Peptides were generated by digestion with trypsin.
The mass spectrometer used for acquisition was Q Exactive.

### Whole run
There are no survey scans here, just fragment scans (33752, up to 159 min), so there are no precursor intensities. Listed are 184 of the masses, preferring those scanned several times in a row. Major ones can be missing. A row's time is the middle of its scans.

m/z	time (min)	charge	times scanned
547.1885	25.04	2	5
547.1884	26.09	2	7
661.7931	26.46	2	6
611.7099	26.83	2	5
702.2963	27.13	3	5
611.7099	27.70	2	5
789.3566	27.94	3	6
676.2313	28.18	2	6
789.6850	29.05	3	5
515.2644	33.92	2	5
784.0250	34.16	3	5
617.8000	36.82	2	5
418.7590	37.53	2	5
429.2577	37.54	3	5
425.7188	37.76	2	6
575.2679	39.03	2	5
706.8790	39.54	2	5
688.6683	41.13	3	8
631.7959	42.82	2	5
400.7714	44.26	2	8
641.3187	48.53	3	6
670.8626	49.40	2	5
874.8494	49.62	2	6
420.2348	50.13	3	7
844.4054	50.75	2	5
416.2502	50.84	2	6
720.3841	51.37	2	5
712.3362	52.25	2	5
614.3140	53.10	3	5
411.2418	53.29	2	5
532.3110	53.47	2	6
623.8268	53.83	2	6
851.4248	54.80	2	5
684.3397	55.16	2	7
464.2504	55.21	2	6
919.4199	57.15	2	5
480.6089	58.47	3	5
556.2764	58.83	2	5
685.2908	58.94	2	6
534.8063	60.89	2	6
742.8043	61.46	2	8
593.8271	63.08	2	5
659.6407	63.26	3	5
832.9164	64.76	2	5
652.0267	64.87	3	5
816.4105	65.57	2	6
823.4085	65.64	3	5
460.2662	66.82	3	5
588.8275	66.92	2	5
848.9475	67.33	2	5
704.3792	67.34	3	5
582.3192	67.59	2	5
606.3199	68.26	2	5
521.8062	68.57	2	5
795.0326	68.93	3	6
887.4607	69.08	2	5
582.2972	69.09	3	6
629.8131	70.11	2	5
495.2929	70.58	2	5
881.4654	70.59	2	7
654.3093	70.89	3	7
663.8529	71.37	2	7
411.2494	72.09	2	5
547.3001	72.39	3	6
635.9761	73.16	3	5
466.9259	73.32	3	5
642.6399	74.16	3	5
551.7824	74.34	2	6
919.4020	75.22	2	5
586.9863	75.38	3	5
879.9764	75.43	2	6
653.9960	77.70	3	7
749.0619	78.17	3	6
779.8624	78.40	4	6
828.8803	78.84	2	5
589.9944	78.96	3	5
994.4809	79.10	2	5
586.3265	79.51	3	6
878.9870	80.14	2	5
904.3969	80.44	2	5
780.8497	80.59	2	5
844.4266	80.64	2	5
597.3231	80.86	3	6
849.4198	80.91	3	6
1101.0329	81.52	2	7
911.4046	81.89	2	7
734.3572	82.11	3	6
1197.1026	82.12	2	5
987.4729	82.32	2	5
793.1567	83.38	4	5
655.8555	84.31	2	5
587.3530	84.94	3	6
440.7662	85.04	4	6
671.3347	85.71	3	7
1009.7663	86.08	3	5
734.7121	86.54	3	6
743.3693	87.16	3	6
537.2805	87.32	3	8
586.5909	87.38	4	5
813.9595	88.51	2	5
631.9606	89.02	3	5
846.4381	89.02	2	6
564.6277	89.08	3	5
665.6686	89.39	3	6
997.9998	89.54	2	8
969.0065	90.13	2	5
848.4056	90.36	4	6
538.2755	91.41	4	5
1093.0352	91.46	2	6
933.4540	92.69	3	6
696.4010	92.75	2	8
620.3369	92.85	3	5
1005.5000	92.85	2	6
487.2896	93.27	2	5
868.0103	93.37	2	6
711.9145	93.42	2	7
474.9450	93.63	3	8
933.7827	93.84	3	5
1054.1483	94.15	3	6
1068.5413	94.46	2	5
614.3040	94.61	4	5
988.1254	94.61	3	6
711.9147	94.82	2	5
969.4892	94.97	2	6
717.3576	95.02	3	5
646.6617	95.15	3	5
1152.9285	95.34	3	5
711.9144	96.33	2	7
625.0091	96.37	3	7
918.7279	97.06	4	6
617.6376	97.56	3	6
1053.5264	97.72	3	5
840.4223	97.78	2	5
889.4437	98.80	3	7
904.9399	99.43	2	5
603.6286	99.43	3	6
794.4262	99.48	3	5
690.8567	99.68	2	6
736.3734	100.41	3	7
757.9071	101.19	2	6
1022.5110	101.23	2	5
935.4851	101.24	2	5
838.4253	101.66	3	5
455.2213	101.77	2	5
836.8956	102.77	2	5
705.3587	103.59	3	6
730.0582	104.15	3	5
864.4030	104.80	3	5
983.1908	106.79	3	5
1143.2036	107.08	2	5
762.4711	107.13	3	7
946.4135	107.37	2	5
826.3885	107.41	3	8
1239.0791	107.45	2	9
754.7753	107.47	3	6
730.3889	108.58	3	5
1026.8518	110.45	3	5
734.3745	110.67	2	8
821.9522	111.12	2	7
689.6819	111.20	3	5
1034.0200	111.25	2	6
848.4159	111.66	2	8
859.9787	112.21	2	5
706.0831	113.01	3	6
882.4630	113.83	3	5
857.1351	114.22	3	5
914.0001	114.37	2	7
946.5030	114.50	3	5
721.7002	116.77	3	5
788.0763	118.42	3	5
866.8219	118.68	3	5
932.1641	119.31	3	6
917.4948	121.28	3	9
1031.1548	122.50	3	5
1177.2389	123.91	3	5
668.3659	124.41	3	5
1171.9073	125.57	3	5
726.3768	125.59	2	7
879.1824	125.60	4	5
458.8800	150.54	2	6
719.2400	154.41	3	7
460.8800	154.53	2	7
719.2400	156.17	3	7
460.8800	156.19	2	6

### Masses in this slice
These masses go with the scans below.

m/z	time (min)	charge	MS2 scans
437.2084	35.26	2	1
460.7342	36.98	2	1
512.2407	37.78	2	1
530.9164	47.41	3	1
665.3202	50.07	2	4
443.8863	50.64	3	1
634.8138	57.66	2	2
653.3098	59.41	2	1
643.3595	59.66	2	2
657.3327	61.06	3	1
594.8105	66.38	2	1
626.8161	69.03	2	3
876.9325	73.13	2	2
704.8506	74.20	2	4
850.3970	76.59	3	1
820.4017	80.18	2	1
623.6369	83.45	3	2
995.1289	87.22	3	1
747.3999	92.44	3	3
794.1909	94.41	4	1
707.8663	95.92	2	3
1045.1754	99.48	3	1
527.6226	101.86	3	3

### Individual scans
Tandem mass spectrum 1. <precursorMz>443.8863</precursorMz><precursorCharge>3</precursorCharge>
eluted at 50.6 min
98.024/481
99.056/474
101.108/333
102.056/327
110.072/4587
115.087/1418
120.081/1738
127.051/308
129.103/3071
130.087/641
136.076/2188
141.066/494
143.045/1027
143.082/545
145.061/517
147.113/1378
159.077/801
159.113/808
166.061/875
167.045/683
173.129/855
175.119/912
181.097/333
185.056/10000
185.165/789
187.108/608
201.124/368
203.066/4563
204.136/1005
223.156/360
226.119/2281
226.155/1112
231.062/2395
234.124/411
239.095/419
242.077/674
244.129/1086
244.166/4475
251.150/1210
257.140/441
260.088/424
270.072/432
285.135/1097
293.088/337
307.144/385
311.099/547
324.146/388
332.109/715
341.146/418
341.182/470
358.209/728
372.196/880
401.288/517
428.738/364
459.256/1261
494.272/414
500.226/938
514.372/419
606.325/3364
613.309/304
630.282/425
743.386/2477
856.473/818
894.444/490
Annotated peaks: y1 +K 147.113; y2 +P 244.166; y3 +N 358.209; y4 +T 459.256; y5 +F 606.325; y6 +H 743.386; y6 2+ 372.196; y7 +I 856.473; y7 2+ 428.738; b2 +DD 231.062; y1-H2O 129.103; y1-NH3 130.087; y2-H2O 226.155; y3-NH3 341.182; b3-H2O 270.072; a2 203.066; a3 260.088; int GS-H2O 127.051; int GS 145.061; int SV-CO 159.113; int SV 187.108; int IH-CO 223.156; int GSV-H2O 226.119; int GSV 244.129; int IH 251.150; int HF-CO 257.140; int HF 285.135; int HFTN 500.226; immonium K 101.108; immonium H 110.072; immonium F 120.081
Possible identities:
1) DDGSVIHFTNPK: 99%

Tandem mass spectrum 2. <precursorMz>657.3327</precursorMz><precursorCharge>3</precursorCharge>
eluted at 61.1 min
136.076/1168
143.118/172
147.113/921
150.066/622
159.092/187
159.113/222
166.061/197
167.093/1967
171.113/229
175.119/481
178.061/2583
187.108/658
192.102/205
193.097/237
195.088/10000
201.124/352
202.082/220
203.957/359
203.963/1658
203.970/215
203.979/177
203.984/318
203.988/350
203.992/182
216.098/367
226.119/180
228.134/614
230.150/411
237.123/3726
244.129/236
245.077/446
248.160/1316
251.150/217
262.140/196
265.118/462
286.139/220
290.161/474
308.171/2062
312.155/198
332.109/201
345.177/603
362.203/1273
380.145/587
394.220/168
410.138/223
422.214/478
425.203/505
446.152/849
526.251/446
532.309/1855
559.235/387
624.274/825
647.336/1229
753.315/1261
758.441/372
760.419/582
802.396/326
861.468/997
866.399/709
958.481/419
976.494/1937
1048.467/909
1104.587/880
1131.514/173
Annotated peaks: y1 +K 147.113; y2 +T 248.160; y3 +N 362.203; y5 +GL 532.309; y6 +D 647.336; y7 +I 760.419; y8 +T 861.468; y9 +D 976.494; y10 +K 1104.587; b2 +GH 195.088; b3 +I 308.171; b4 +N 422.214; b6 +SD 624.274; b7 +E 753.315; b8 +I 866.399; y2-H2O 230.150; y3-NH3 345.177; y9-H2O 958.481; b3-H2O 290.161; a2 167.093; a4 394.220; int GL-CO 143.118; int GL 171.113; int NS 202.082; int NT 216.098; int IN 228.134; int KD 244.129; int DE 245.077; int HI 251.150; int IDG 286.139; int SDE 332.109; int NSDE 446.152
Possible identities:
1) GHINSDEIKDTIDGLNTK: 99%

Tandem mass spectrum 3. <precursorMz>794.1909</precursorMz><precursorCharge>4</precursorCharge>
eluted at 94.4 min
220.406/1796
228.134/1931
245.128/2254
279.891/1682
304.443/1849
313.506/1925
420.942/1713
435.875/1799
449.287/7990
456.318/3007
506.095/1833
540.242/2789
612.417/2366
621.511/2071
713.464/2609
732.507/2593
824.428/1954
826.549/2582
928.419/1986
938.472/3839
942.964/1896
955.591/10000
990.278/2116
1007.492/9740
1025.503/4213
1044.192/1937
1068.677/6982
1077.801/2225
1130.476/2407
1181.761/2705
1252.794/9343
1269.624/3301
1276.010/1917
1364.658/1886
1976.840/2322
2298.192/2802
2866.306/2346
Annotated peaks: none made
Possible identities: not identified

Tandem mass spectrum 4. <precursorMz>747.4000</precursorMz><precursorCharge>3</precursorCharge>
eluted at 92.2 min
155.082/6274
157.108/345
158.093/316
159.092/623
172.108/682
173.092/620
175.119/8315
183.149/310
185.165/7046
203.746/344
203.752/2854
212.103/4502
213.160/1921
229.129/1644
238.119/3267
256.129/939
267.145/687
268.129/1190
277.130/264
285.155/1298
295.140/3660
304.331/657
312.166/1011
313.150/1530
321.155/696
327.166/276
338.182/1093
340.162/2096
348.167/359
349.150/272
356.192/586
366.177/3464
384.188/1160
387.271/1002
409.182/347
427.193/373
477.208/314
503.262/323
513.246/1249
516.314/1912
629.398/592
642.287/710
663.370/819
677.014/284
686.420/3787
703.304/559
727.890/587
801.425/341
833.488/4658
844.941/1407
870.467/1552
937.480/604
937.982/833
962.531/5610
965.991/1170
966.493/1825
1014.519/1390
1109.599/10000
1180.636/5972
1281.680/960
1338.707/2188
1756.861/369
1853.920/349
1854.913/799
Annotated peaks: y1 +R 175.119; y4 +LLD 516.314; y7 +PQE 870.467; y10 2+ +WLR 663.370; y11 2+ +E 727.890; y12 2+ +F 801.425; y13 2+ +S 844.941; y15 2+ +GQ 937.480; y16 2+ +G 965.991; y17 2+ +P 1014.519; b2 +VL 213.160; y1-H2O 157.108; y1-NH3 158.093; a2 185.165; int PGG 212.103; int PGGQ 340.162; int PGGQS 427.193; immonium W 159.092; y15 2+ isotope 937.982; y16 2+ isotope 966.493
Possible identities:
1) VLPGGQSFEWLRPQELLDR: 99%

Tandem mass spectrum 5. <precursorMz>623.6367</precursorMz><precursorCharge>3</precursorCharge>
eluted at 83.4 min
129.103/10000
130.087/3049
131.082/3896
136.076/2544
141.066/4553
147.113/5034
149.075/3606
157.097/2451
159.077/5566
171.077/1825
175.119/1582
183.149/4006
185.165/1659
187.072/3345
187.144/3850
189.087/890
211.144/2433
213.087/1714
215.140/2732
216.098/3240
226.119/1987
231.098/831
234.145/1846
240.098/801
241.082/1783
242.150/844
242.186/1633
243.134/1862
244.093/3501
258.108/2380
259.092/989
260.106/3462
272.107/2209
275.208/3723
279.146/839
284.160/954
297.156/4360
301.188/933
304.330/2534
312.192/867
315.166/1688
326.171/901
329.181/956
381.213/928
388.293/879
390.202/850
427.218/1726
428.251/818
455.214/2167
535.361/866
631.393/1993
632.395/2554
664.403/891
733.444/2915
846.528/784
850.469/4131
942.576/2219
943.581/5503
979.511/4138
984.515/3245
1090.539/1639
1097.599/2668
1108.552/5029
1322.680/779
Annotated peaks: y1 +K 147.113; y2 +K 275.208; y3 +L 388.293; y4 +F 535.361; y5 +E 664.403; y7 +GE 850.469; y8 +E 979.511; y9 +E 1108.552; y11 +TI 1322.680; b2 +GT 159.077; y1-H2O 129.103; y1-NH3 130.087; y9-H2O 1090.539; b2-H2O 141.066; b3-H2O 272.107; a2 131.082; int EFL 390.202
Possible identities:
1) GTMQETIEEGEEFLKK: 99%

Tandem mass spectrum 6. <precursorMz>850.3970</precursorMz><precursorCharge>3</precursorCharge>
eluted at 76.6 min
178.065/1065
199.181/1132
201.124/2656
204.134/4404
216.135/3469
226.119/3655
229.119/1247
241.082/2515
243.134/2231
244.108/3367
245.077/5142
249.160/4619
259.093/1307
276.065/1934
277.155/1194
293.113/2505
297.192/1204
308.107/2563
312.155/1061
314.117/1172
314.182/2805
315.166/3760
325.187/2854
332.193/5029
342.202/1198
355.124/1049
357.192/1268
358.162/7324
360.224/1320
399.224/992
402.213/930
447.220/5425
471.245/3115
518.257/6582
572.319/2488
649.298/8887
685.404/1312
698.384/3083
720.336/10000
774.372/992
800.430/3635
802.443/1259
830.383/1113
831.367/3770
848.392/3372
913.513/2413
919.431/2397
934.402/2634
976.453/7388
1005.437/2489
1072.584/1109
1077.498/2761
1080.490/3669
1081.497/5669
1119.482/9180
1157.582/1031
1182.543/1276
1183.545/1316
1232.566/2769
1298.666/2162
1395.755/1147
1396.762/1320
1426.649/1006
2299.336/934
Annotated peaks: none made
Possible identities: no reliable match

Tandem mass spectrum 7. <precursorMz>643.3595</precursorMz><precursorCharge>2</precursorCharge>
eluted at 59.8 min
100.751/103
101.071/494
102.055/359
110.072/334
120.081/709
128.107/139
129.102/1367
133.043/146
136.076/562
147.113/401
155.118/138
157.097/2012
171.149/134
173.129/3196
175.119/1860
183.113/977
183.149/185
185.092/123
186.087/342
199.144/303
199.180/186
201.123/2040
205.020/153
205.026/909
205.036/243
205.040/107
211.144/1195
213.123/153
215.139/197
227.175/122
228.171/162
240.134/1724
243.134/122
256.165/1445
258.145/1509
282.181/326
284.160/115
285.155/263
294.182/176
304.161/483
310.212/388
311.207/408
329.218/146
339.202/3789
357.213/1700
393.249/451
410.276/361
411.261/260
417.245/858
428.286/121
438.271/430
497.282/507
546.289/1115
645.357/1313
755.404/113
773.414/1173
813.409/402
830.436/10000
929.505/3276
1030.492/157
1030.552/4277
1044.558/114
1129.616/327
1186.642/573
Annotated peaks: y1 +R 175.119; y2 +E 304.161; y3 +L 417.245; y4 +E 546.289; y5 +V 645.357; y6 +Q 773.414; y7 +G 830.436; y8 +V 929.505; y9 +T 1030.552; y10 +V 1129.616; y11 +G 1186.642; b2 +VG 157.097; b3 +V 256.165; b4 +T 357.213; y6-H2O 755.404; y7-NH3 813.409; b4-H2O 339.202; b5-H2O 438.271; a2 129.102; a3 228.171; a4 329.218; int VT-CO 173.129; int VT-H2O 183.113; int GQ 186.087; int VT 201.123; int EL-CO 215.139; int GVT-H2O 240.134; int EL 243.134; int GVT 258.145; int VGQ 285.155; immonium Q 101.071; immonium E 102.055
Possible identities:
1) VGVTVGQVELER: 99%

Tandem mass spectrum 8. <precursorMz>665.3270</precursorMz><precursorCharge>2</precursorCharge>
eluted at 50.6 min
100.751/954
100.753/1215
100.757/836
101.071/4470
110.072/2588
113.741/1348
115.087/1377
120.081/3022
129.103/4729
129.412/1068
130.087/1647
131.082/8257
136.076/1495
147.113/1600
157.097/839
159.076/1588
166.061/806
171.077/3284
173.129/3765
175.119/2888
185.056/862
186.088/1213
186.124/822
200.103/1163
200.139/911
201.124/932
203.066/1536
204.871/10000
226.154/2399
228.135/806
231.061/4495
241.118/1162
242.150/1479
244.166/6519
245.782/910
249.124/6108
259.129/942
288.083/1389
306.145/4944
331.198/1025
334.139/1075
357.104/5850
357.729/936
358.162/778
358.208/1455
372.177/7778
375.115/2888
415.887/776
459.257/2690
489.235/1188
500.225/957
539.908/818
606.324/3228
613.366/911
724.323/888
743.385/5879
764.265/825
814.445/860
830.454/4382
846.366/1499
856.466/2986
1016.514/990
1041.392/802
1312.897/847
The same neutral mass as scan 1, in a different charge state and at about the same time. Recurring here: scan 1's b2, y1, y2, y3, y4, y5, y6 and y7.
Annotated peaks: y1 +K 147.113; y2 +P 244.166; y3 +N 358.208; y4 +T 459.257; y5 +F 606.324; y6 +H 743.385; y7 +I 856.466; b2 +DD 231.061; b3 +G 288.083; b4 +S 375.115; b7 +VIH 724.323; y1-H2O 129.103; y1-NH3 130.087; y2-H2O 226.154; b4-H2O 357.104; a2 203.066; int HFTN 500.225; immonium H 110.072; immonium F 120.081
Possible identities:
1) DDGSVIHFTNPK: 99%

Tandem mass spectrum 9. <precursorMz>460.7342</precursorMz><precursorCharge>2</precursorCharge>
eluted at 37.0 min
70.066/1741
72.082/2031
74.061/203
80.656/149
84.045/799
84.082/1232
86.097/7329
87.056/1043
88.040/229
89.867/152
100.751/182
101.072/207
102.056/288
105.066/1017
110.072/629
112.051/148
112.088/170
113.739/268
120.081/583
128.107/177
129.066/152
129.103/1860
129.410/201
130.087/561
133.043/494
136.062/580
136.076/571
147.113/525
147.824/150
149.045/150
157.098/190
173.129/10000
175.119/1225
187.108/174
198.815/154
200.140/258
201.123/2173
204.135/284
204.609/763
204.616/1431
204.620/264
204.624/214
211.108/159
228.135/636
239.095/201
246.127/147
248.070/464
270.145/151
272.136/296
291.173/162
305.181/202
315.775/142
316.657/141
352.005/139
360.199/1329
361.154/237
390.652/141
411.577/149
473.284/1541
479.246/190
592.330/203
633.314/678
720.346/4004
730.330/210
Annotated peaks: y1 +R 175.119; y3 +AN 360.199; y4 +L 473.284; y5 +C(+57.02) 633.314; y6 +S 720.346; b2 +SL 201.123; y2-NH3 272.136; b3-H2O 270.145; a2 173.129; int SC(+57.02) 248.070; int LSC(+57.02) 361.154; immonium L/I 86.097; immonium N 87.056; immonium R-NH3 112.088; immonium C(cam) 133.043
Possible identities:
1) SLSC(+57.02)LANR: 98%

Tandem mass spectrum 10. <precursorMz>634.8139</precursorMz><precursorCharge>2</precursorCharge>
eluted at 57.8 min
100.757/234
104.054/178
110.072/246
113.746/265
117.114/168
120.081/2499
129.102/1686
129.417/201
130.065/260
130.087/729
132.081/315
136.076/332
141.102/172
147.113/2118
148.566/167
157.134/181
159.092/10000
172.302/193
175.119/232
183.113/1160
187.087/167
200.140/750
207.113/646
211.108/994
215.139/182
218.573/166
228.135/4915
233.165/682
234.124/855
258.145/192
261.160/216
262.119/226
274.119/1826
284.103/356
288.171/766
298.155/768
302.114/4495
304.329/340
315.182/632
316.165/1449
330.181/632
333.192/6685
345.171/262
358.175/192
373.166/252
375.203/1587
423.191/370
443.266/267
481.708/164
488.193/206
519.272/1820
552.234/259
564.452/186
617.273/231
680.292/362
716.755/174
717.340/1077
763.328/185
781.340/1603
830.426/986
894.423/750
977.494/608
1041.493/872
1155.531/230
Annotated peaks: y1 +K 147.113; y3 +M(+15.99)E 423.191; y4 +E 552.234; y5 +Q 680.292; y6 +T 781.340; y7 +L 894.423; y8 +F 1041.493; y9 +N 1155.531; b2 +IN 228.135; b3 +F 375.203; y1-H2O 129.102; y1-NH3 130.087; y2-H2O 258.145; y6-CH4SO 717.340; y6-H2O 763.328; y7-CH4SO 830.426; y8-CH4SO 977.494; b2-NH3 211.108; b3-NH3 358.175; a2 200.140; immonium M 104.054; immonium F 120.081
Possible identities:
1) INFLTQEM(+15.99)EK: 99%

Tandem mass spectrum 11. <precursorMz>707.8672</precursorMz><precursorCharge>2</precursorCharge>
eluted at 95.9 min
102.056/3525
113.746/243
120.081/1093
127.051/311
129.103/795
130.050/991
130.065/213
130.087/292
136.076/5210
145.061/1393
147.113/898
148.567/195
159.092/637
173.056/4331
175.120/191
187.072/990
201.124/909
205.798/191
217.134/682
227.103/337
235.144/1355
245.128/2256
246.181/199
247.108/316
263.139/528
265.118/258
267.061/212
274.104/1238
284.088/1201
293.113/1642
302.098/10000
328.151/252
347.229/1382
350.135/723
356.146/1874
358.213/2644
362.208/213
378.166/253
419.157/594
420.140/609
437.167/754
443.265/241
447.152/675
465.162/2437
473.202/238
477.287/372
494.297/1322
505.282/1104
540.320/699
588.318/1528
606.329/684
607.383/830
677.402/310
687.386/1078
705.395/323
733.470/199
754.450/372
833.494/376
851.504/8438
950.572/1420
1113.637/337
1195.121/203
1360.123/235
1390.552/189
Annotated peaks: y1 +K 147.113; y2 +V 246.181; y3 +T 347.229; y4 +F 494.297; y5 +L 607.383; y6 +F 754.450; y7 +P 851.504; y8 +V 950.572; y9 +Y 1113.637; b2 +DG 173.056; b3 +E 302.098; b4 +Y 465.162; y1-H2O 129.103; y1-NH3 130.087; y7-H2O 833.494; b3-H2O 284.088; b4-H2O 447.152; a2 145.061; a3 274.104; a4 437.167; int GE 187.072; int TV 201.124; int PF-CO 217.134; int YV-CO 235.144; int PF 245.128; int YV 263.139; int EY-CO 265.118; int EY 293.113; int GEY 350.135; int PFL 358.213; int LFT 362.208; int PFLF 505.282; int PFLFT 606.329; int PFLFTV 705.395; immonium E 102.056; immonium F 120.081; immonium Y 136.076
Possible identities:
1) DGEYVPFLFTVK: 99%

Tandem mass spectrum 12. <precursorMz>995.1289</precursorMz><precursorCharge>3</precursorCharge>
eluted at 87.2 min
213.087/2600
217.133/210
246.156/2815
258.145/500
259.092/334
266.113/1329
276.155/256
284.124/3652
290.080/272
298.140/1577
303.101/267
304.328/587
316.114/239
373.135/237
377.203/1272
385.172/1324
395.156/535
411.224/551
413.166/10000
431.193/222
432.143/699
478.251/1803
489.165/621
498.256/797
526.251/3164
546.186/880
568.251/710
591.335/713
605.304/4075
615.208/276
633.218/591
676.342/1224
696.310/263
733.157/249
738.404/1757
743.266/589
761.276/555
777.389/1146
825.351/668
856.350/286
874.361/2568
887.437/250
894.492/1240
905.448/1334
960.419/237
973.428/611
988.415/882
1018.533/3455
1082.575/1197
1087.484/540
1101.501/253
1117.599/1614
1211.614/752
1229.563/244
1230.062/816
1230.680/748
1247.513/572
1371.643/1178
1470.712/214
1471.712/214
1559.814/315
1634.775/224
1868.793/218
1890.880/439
Annotated peaks: y2 +EK 276.155; y3 +T 377.203; y4 +T 478.251; y5 +L 591.335; y6 +F 738.404; y8 +GV 894.492; y10 +ST 1082.575; y11 +E 1211.614; y12 +C(+57.02) 1371.643; y13 +V 1470.712; y17 1890.880; y22 2+ 1229.563; b2 +DP 213.087; b3 +A 284.124; b4 +E 413.166; b5 +I 526.251; y2-H2O 258.145; b3-H2O 266.113; b4-H2O 395.156; a4 385.172; a5 498.256; int C(+57.02)E 290.080; int PAE 298.140; int PAEI 411.224; int PFGE 431.193; int PFGEH 568.251; y13 isotope 1471.712
Possible identities:
1) DPAEIPFGEHGAEYVC(+57.02)ESTGVFLTTEK: 99%

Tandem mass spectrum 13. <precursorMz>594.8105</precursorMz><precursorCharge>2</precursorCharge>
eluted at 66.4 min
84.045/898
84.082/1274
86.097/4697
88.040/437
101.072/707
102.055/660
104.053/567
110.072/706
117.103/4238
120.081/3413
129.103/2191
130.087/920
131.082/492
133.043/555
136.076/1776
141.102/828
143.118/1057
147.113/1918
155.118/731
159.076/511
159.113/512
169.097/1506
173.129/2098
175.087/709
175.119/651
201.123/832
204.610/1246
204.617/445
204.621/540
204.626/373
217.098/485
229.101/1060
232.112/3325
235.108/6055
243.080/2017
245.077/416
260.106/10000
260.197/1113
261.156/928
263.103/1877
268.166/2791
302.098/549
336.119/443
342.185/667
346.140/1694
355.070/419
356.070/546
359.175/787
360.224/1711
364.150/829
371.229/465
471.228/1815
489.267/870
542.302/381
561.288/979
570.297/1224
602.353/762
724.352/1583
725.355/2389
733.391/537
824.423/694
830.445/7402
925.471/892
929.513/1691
Annotated peaks: y1 +K 147.113; y3 +GG 261.156; y4 +V 360.224; y5 +E 489.267; y6 +I 602.353; y7 +M 733.391; y8 +P 830.445; y9 +V 929.513; b2 +VC(+57.02) 260.106; b3 +V 359.175; y1-H2O 129.103; y1-NH3 130.087; a2 232.112; int PMI 342.185; int PMIE 471.228; int PMIEV 570.297; immonium E-H2O 84.045; immonium K-NH3 84.082; immonium L/I 86.097; immonium E 102.055; immonium M 104.053; immonium C(cam) 133.043
Possible identities:
1) VC(+57.02)VPMIEVGGK: 99%

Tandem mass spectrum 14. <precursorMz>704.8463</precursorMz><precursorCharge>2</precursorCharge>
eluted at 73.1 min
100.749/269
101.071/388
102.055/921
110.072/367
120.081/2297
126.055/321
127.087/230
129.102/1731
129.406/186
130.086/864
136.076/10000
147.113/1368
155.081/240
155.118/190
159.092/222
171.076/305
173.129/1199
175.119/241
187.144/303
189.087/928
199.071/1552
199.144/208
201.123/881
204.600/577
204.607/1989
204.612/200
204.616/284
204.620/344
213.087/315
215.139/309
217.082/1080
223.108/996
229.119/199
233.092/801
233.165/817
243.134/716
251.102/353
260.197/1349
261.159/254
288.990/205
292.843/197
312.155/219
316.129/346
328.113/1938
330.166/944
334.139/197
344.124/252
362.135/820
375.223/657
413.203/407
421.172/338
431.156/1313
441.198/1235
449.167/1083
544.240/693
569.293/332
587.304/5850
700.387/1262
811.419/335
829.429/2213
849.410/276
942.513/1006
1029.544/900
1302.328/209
Annotated peaks: y1 +K 147.113; y2 +L 260.197; y3 +D 375.223; y5 +PD 587.304; y6 +I 700.387; y7 +E 829.429; y8 +I 942.513; y9 +S 1029.544; b2 +ES 217.082; y1-H2O 129.102; y1-NH3 130.086; y5-H2O 569.293; y7-H2O 811.419; b2-H2O 199.071; b3-H2O 362.135; b4-H2O 449.167; a1 102.055; a2 189.087; int SI-CO 173.129; int SI 201.123; int PD 213.087; int IE-CO 215.139; int SY-CO 223.108; int DL 229.119; int SY-H2O 233.092; int IE 243.134; int SY 251.102; int SIE-H2O 312.155; int PDD 328.113; int SIE 330.166; int IPDD 441.198; immonium Y 136.076
Possible identities:
1) ESYSIEIPDDLK: 99%

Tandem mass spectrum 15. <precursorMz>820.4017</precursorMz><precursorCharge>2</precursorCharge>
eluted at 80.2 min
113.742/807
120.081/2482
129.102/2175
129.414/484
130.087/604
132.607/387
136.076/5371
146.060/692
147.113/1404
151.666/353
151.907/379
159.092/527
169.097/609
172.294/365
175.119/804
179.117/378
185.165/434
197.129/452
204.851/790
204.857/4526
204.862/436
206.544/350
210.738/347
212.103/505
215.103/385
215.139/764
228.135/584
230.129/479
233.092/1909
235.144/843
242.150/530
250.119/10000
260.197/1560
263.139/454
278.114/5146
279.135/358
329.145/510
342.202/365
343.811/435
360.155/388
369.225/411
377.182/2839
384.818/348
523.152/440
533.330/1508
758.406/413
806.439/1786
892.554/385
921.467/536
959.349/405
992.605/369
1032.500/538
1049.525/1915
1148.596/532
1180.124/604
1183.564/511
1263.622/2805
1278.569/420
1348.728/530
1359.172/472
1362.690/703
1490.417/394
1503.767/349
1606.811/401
Annotated peaks: y1 +K 147.113; y2 +L 260.197; y5 +SSV 533.330; y7 +SW 806.439; y8 +D 921.467; y9 +Q 1049.525; y10 +V 1148.596; y11 +D 1263.622; y12 +V 1362.690; b2 +NY 278.114; b3 +V 377.182; y1-H2O 129.102; y1-NH3 130.087; y9-NH3 1032.500; b3-NH3 360.155; a2 250.119; int VD 215.103; int VQ 228.135; int YV-CO 235.144; int YV 263.139; immonium Y 136.076; immonium W 159.092
Possible identities:
1) NYVDVQDSWSSVLK: 99%

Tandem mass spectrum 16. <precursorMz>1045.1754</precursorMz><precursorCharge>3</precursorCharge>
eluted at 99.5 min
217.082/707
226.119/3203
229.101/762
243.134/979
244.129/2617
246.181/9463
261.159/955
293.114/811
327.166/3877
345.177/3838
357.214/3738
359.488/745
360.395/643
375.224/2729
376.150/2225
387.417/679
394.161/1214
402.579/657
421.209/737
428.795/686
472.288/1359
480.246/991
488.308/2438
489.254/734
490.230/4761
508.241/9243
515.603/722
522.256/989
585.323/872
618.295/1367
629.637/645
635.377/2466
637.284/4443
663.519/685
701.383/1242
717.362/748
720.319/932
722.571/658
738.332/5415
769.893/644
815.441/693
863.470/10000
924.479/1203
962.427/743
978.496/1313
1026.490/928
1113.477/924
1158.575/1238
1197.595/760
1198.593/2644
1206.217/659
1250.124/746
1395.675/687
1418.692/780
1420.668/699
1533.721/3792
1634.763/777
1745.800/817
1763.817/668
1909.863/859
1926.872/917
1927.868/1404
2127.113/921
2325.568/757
Annotated peaks: y2 +VK 246.181; y3 +E 375.224; y4 +L 488.308; y5 +F 635.377; y7 +PM 863.470; y8 +D 978.496; y20 2+ 1198.593; b2 +TD 217.082; b3 +K 345.177; b4 +Y 508.241; b5 +E 637.284; b6 +T 738.332; b9 +PYD 1113.477; y3-H2O 357.214; b3-H2O 327.166; b4-H2O 490.230; b6-H2O 720.319; a4 480.246; int PM 229.101; int LE 243.134; int DK 244.129; int FL 261.159; int YE 293.114; int PYD 376.150; int YET 394.161; int KYE 421.209; int PMFL 489.254; int KYET 522.256; int PMFLE 618.295; int PMFLEV 717.362
Possible identities:
1) TDKYETPYDSFPVRLDLDDPMFLEVK: 90%

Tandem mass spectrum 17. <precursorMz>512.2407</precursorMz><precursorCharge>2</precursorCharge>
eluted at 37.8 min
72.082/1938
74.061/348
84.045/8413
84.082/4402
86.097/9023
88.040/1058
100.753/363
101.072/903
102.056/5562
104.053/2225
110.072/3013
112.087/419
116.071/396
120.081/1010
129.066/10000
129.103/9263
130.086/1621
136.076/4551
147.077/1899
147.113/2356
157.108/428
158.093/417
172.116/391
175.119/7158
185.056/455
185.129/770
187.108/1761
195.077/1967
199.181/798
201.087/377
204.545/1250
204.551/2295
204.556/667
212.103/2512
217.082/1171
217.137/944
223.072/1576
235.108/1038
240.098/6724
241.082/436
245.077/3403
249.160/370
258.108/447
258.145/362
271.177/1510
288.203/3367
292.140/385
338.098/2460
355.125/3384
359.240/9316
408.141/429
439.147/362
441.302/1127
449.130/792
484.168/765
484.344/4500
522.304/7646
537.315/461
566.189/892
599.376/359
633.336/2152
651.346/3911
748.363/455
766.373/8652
Annotated peaks: y1 +R 175.119; y2 +L 288.203; y3 +A 359.240; y4 +Y 522.304; y5 +E 651.346; y6 +D 766.373; b2 +EQ 258.108; y1-H2O 157.108; y1-NH3 158.093; y2-NH3 271.177; y5-H2O 633.336; y6-H2O 748.363; b2-H2O 240.098; b2-NH3 241.082; b3-H2O 355.125; b4-H2O 484.168; a1 102.056; int AL 185.129; int DE-CO 217.082; int YA 235.108; int DE 245.077; int DEY 408.141; immonium E-H2O 84.045; immonium L/I 86.097; immonium D 88.040; immonium Q 101.072; immonium R-NH3 112.087; immonium Y 136.076
Possible identities:
1) EQDEYALR: 99%

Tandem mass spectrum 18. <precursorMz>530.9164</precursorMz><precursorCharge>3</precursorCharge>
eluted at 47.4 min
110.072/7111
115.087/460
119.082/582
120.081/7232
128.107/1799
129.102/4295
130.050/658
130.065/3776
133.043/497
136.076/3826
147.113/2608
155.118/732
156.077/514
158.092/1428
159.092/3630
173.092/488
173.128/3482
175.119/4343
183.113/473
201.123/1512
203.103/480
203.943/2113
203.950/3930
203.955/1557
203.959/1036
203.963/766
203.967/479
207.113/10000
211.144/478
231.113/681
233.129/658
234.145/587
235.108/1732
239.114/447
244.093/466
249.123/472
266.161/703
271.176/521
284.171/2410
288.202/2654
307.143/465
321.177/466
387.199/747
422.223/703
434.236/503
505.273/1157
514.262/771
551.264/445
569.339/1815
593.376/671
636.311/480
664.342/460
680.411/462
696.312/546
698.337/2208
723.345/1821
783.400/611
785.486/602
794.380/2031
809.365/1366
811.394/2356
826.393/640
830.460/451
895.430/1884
Annotated peaks: y1 +R 175.119; y4 +ATS 434.236; y5 +A 505.273; y6 +M 636.311; y7 +S 723.345; y8 +A 794.380; y9 +T 895.430; b2 +VT 201.123; b3 +W 387.199; b6 +DGH 696.312; y1-NH3 158.092; b2-H2O 183.113; a2 173.128; immonium H 110.072; immonium W 159.092
Possible identities:
1) VTWDGHTASMAATSR: 99%

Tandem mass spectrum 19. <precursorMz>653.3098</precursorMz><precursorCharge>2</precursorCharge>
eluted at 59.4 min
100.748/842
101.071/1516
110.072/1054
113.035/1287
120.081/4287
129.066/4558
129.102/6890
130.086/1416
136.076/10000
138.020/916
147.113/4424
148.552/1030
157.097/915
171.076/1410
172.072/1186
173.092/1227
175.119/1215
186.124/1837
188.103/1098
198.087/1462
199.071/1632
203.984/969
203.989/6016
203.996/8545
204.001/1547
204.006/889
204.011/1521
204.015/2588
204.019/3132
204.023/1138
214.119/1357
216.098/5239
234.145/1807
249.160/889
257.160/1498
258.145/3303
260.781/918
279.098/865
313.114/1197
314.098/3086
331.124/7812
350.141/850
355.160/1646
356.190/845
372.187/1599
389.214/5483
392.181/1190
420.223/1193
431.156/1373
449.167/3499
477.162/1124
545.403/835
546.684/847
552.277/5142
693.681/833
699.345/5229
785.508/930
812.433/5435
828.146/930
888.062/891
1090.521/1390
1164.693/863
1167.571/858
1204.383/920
Annotated peaks: y1 +K 147.113; y3 +NQ 389.214; y4 +Y 552.277; y5 +F 699.345; y6 +L 812.433; y8 +DY 1090.521; b2 +TN 216.098; b3 +D 331.124; y1-H2O 129.102; y1-NH3 130.086; y2-H2O 257.160; y2-NH3 258.145; y3-NH3 372.187; b2-H2O 198.087; b2-NH3 199.071; b3-H2O 313.114; b3-NH3 314.098; b4-NH3 477.162; a2 188.103; int DY 279.098; int DYL 392.181; immonium Q 101.071; immonium F 120.081; immonium Y 136.076
Possible identities:
1) TNDYLFYNQK: 99%

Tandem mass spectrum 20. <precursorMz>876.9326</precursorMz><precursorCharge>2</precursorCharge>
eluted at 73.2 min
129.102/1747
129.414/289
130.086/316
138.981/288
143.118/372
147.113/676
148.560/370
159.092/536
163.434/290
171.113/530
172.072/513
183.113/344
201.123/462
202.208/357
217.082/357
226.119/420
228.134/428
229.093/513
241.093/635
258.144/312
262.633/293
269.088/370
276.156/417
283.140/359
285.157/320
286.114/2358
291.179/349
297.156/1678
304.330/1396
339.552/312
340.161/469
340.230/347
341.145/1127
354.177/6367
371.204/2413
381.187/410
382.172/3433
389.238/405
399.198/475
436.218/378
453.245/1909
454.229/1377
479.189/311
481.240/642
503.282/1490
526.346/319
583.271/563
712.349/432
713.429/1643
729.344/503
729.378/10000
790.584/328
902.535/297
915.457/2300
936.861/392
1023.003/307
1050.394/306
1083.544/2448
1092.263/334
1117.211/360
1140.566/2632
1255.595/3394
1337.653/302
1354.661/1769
Annotated peaks: y1 +K 147.113; y2 +E 276.156; y3 +L 389.238; y4 +N 503.282; y6 +PE 729.378; y7 +W 915.457; y9 +PA 1083.544; y10 +G 1140.566; y11 +D 1255.595; y12 +V 1354.661; b3 +GGN 229.093; b4 +G 286.114; b5 +L 399.198; y1-H2O 129.102; y1-NH3 130.086; y2-H2O 258.144; y6-NH3 712.349; b4-NH3 269.088; b5-H2O 381.187; b5-NH3 382.172; b6-NH3 481.240; a5 371.204; int GL-CO 143.118; int GL 171.113; int GN 172.072; int GPA 226.119; int NL 228.134; int NGL 285.157; int PEN 341.145; int PENL 454.229; int PENLE 583.271; immonium W 159.092
Possible identities:
1) GGNGLVDGPAWPENLEK: 75%
2) something else: 25%

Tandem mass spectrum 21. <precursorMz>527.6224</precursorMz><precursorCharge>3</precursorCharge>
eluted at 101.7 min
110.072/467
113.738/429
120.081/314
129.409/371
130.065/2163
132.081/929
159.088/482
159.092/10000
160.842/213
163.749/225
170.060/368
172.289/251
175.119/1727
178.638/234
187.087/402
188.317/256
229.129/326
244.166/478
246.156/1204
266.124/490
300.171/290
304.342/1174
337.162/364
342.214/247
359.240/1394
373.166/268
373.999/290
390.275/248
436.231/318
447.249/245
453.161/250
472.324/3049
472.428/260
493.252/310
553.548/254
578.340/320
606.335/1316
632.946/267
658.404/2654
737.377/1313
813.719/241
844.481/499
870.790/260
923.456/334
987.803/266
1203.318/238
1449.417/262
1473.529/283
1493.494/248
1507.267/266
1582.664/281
Annotated peaks: y1 +R 175.119; y2 +A 246.156; y3 +L 359.240; y4 +L 472.324; y5 +W 658.404; y6 +W 844.481; b3 +GAH 266.124; b4 +A 337.162; b5 +V 436.231; b6 +G 493.252; b7 +L 606.335; b8 +M 737.377; b9 +W 923.456; y2-NH3 229.129; y3-NH3 342.214; a7 578.340; int WL 300.171; int WW 373.166; immonium H 110.072; immonium W 159.092
Possible identities:
1) GAHAVGLMWWLLAR: 99%

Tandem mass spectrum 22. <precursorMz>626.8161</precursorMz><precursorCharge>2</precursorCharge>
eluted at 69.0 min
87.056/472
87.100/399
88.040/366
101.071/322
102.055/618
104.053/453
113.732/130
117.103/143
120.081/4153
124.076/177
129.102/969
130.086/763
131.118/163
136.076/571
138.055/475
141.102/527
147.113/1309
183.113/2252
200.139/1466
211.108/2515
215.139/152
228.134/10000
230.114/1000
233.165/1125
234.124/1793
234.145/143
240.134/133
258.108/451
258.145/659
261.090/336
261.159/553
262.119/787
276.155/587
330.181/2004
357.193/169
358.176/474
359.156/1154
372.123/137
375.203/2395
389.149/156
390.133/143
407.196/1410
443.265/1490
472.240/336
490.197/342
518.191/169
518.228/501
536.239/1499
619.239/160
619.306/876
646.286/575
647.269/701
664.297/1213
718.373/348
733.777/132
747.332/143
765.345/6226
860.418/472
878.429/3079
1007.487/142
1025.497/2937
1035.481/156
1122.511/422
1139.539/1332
Compared with scan 10, this peptide measures about 16.00 Da lighter. Shared peaks include scan 10's b2, b3 and y1. Moved by the same mass: scan 10's y3 to 407.196, y4 to 536.239, y5 to 664.297, y6 to 765.345, y7 to 878.429.
Annotated peaks: y1 +K 147.113; y2 +E 276.155; y3 +M 407.196; y4 +E 536.239; y5 +Q 664.297; y6 +T 765.345; y7 +L 878.429; y8 +F 1025.497; y9 +N 1139.539; b2 +IN 228.134; b3 +F 375.203; y1-H2O 129.102; y1-NH3 130.086; y2-H2O 258.145; y4-H2O 518.228; y5-H2O 646.286; y5-NH3 647.269; y6-H2O 747.332; y7-H2O 860.418; y8-H2O 1007.487; y9-NH3 1122.511; b2-NH3 211.108; b3-H2O 357.193; b3-NH3 358.176; a2 200.139; int LT 215.139; int TQ 230.114; int FL-CO 233.165; int NF-CO 234.124; int QE 258.108; int EM 261.090; int FL 261.159; int NF 262.119; int TQE 359.156; int EME-H2O 372.123; int QEM 389.149; int EME 390.133; int LTQE 472.240; int TQEM 490.197; int QEME 518.191; immonium N 87.056; immonium Q 101.071; immonium E 102.055; immonium M 104.053; immonium F 120.081
Possible identities:
1) INFLTQEMEK: 99%

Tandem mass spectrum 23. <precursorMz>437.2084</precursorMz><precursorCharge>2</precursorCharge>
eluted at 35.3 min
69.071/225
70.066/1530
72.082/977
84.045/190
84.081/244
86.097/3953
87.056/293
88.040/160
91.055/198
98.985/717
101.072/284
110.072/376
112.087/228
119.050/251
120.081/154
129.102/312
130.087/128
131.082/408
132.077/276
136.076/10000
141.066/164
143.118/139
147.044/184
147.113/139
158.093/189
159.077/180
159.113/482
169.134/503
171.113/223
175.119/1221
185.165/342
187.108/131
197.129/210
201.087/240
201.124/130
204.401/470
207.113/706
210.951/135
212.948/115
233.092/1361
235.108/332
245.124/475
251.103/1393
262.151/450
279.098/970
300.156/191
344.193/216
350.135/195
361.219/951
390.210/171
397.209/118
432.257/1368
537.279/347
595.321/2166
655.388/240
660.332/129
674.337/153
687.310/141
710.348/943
Annotated peaks: y1 +R 175.119; y2 +S 262.151; y3 +V 361.219; y4 +A 432.257; y5 +Y 595.321; y6 +D 710.348; b2 +YD 279.098; y1-NH3 158.093; y2-NH3 245.124; y3-NH3 344.193; a2 251.103; int AV-CO 143.118; int VS-CO 159.113; int AV 171.113; int VS 187.108; int YA-CO 207.113; int YA 235.108; int DYA 350.135; immonium V 72.082; immonium D 88.040; immonium R-NH3 112.087; immonium Y 136.076
Possible identities:
1) YDYAVSR: 99%

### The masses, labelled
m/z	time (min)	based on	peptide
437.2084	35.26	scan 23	YDYAVSR
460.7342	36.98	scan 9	SLSC(+57.02)LANR
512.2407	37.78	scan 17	EQDEYALR
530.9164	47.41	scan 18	VTWDGHTASMAATSR
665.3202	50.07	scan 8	DDGSVIHFTNPK
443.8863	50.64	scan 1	DDGSVIHFTNPK
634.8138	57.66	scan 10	INFLTQEM(+15.99)EK
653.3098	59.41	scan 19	TNDYLFYNQK
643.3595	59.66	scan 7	VGVTVGQVELER
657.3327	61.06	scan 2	GHINSDEIKDTIDGLNTK
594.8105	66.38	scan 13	VC(+57.02)VPMIEVGGK
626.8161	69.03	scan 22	INFLTQEMEK
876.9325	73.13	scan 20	GGNGLVDGPAWPENLEK (uncertain)
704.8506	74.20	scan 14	ESYSIEIPDDLK
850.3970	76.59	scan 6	not assigned
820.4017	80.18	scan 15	NYVDVQDSWSSVLK
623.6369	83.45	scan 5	GTMQETIEEGEEFLKK
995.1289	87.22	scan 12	DPAEIPFGEHGAEYVC(+57.02)ESTGVFLTTEK
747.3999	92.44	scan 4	VLPGGQSFEWLRPQELLDR
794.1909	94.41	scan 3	not assigned
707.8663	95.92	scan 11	DGEYVPFLFTVK
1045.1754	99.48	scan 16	TDKYETPYDSFPVRLDLDDPMFLEVK
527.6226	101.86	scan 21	GAHAVGLMWWLLAR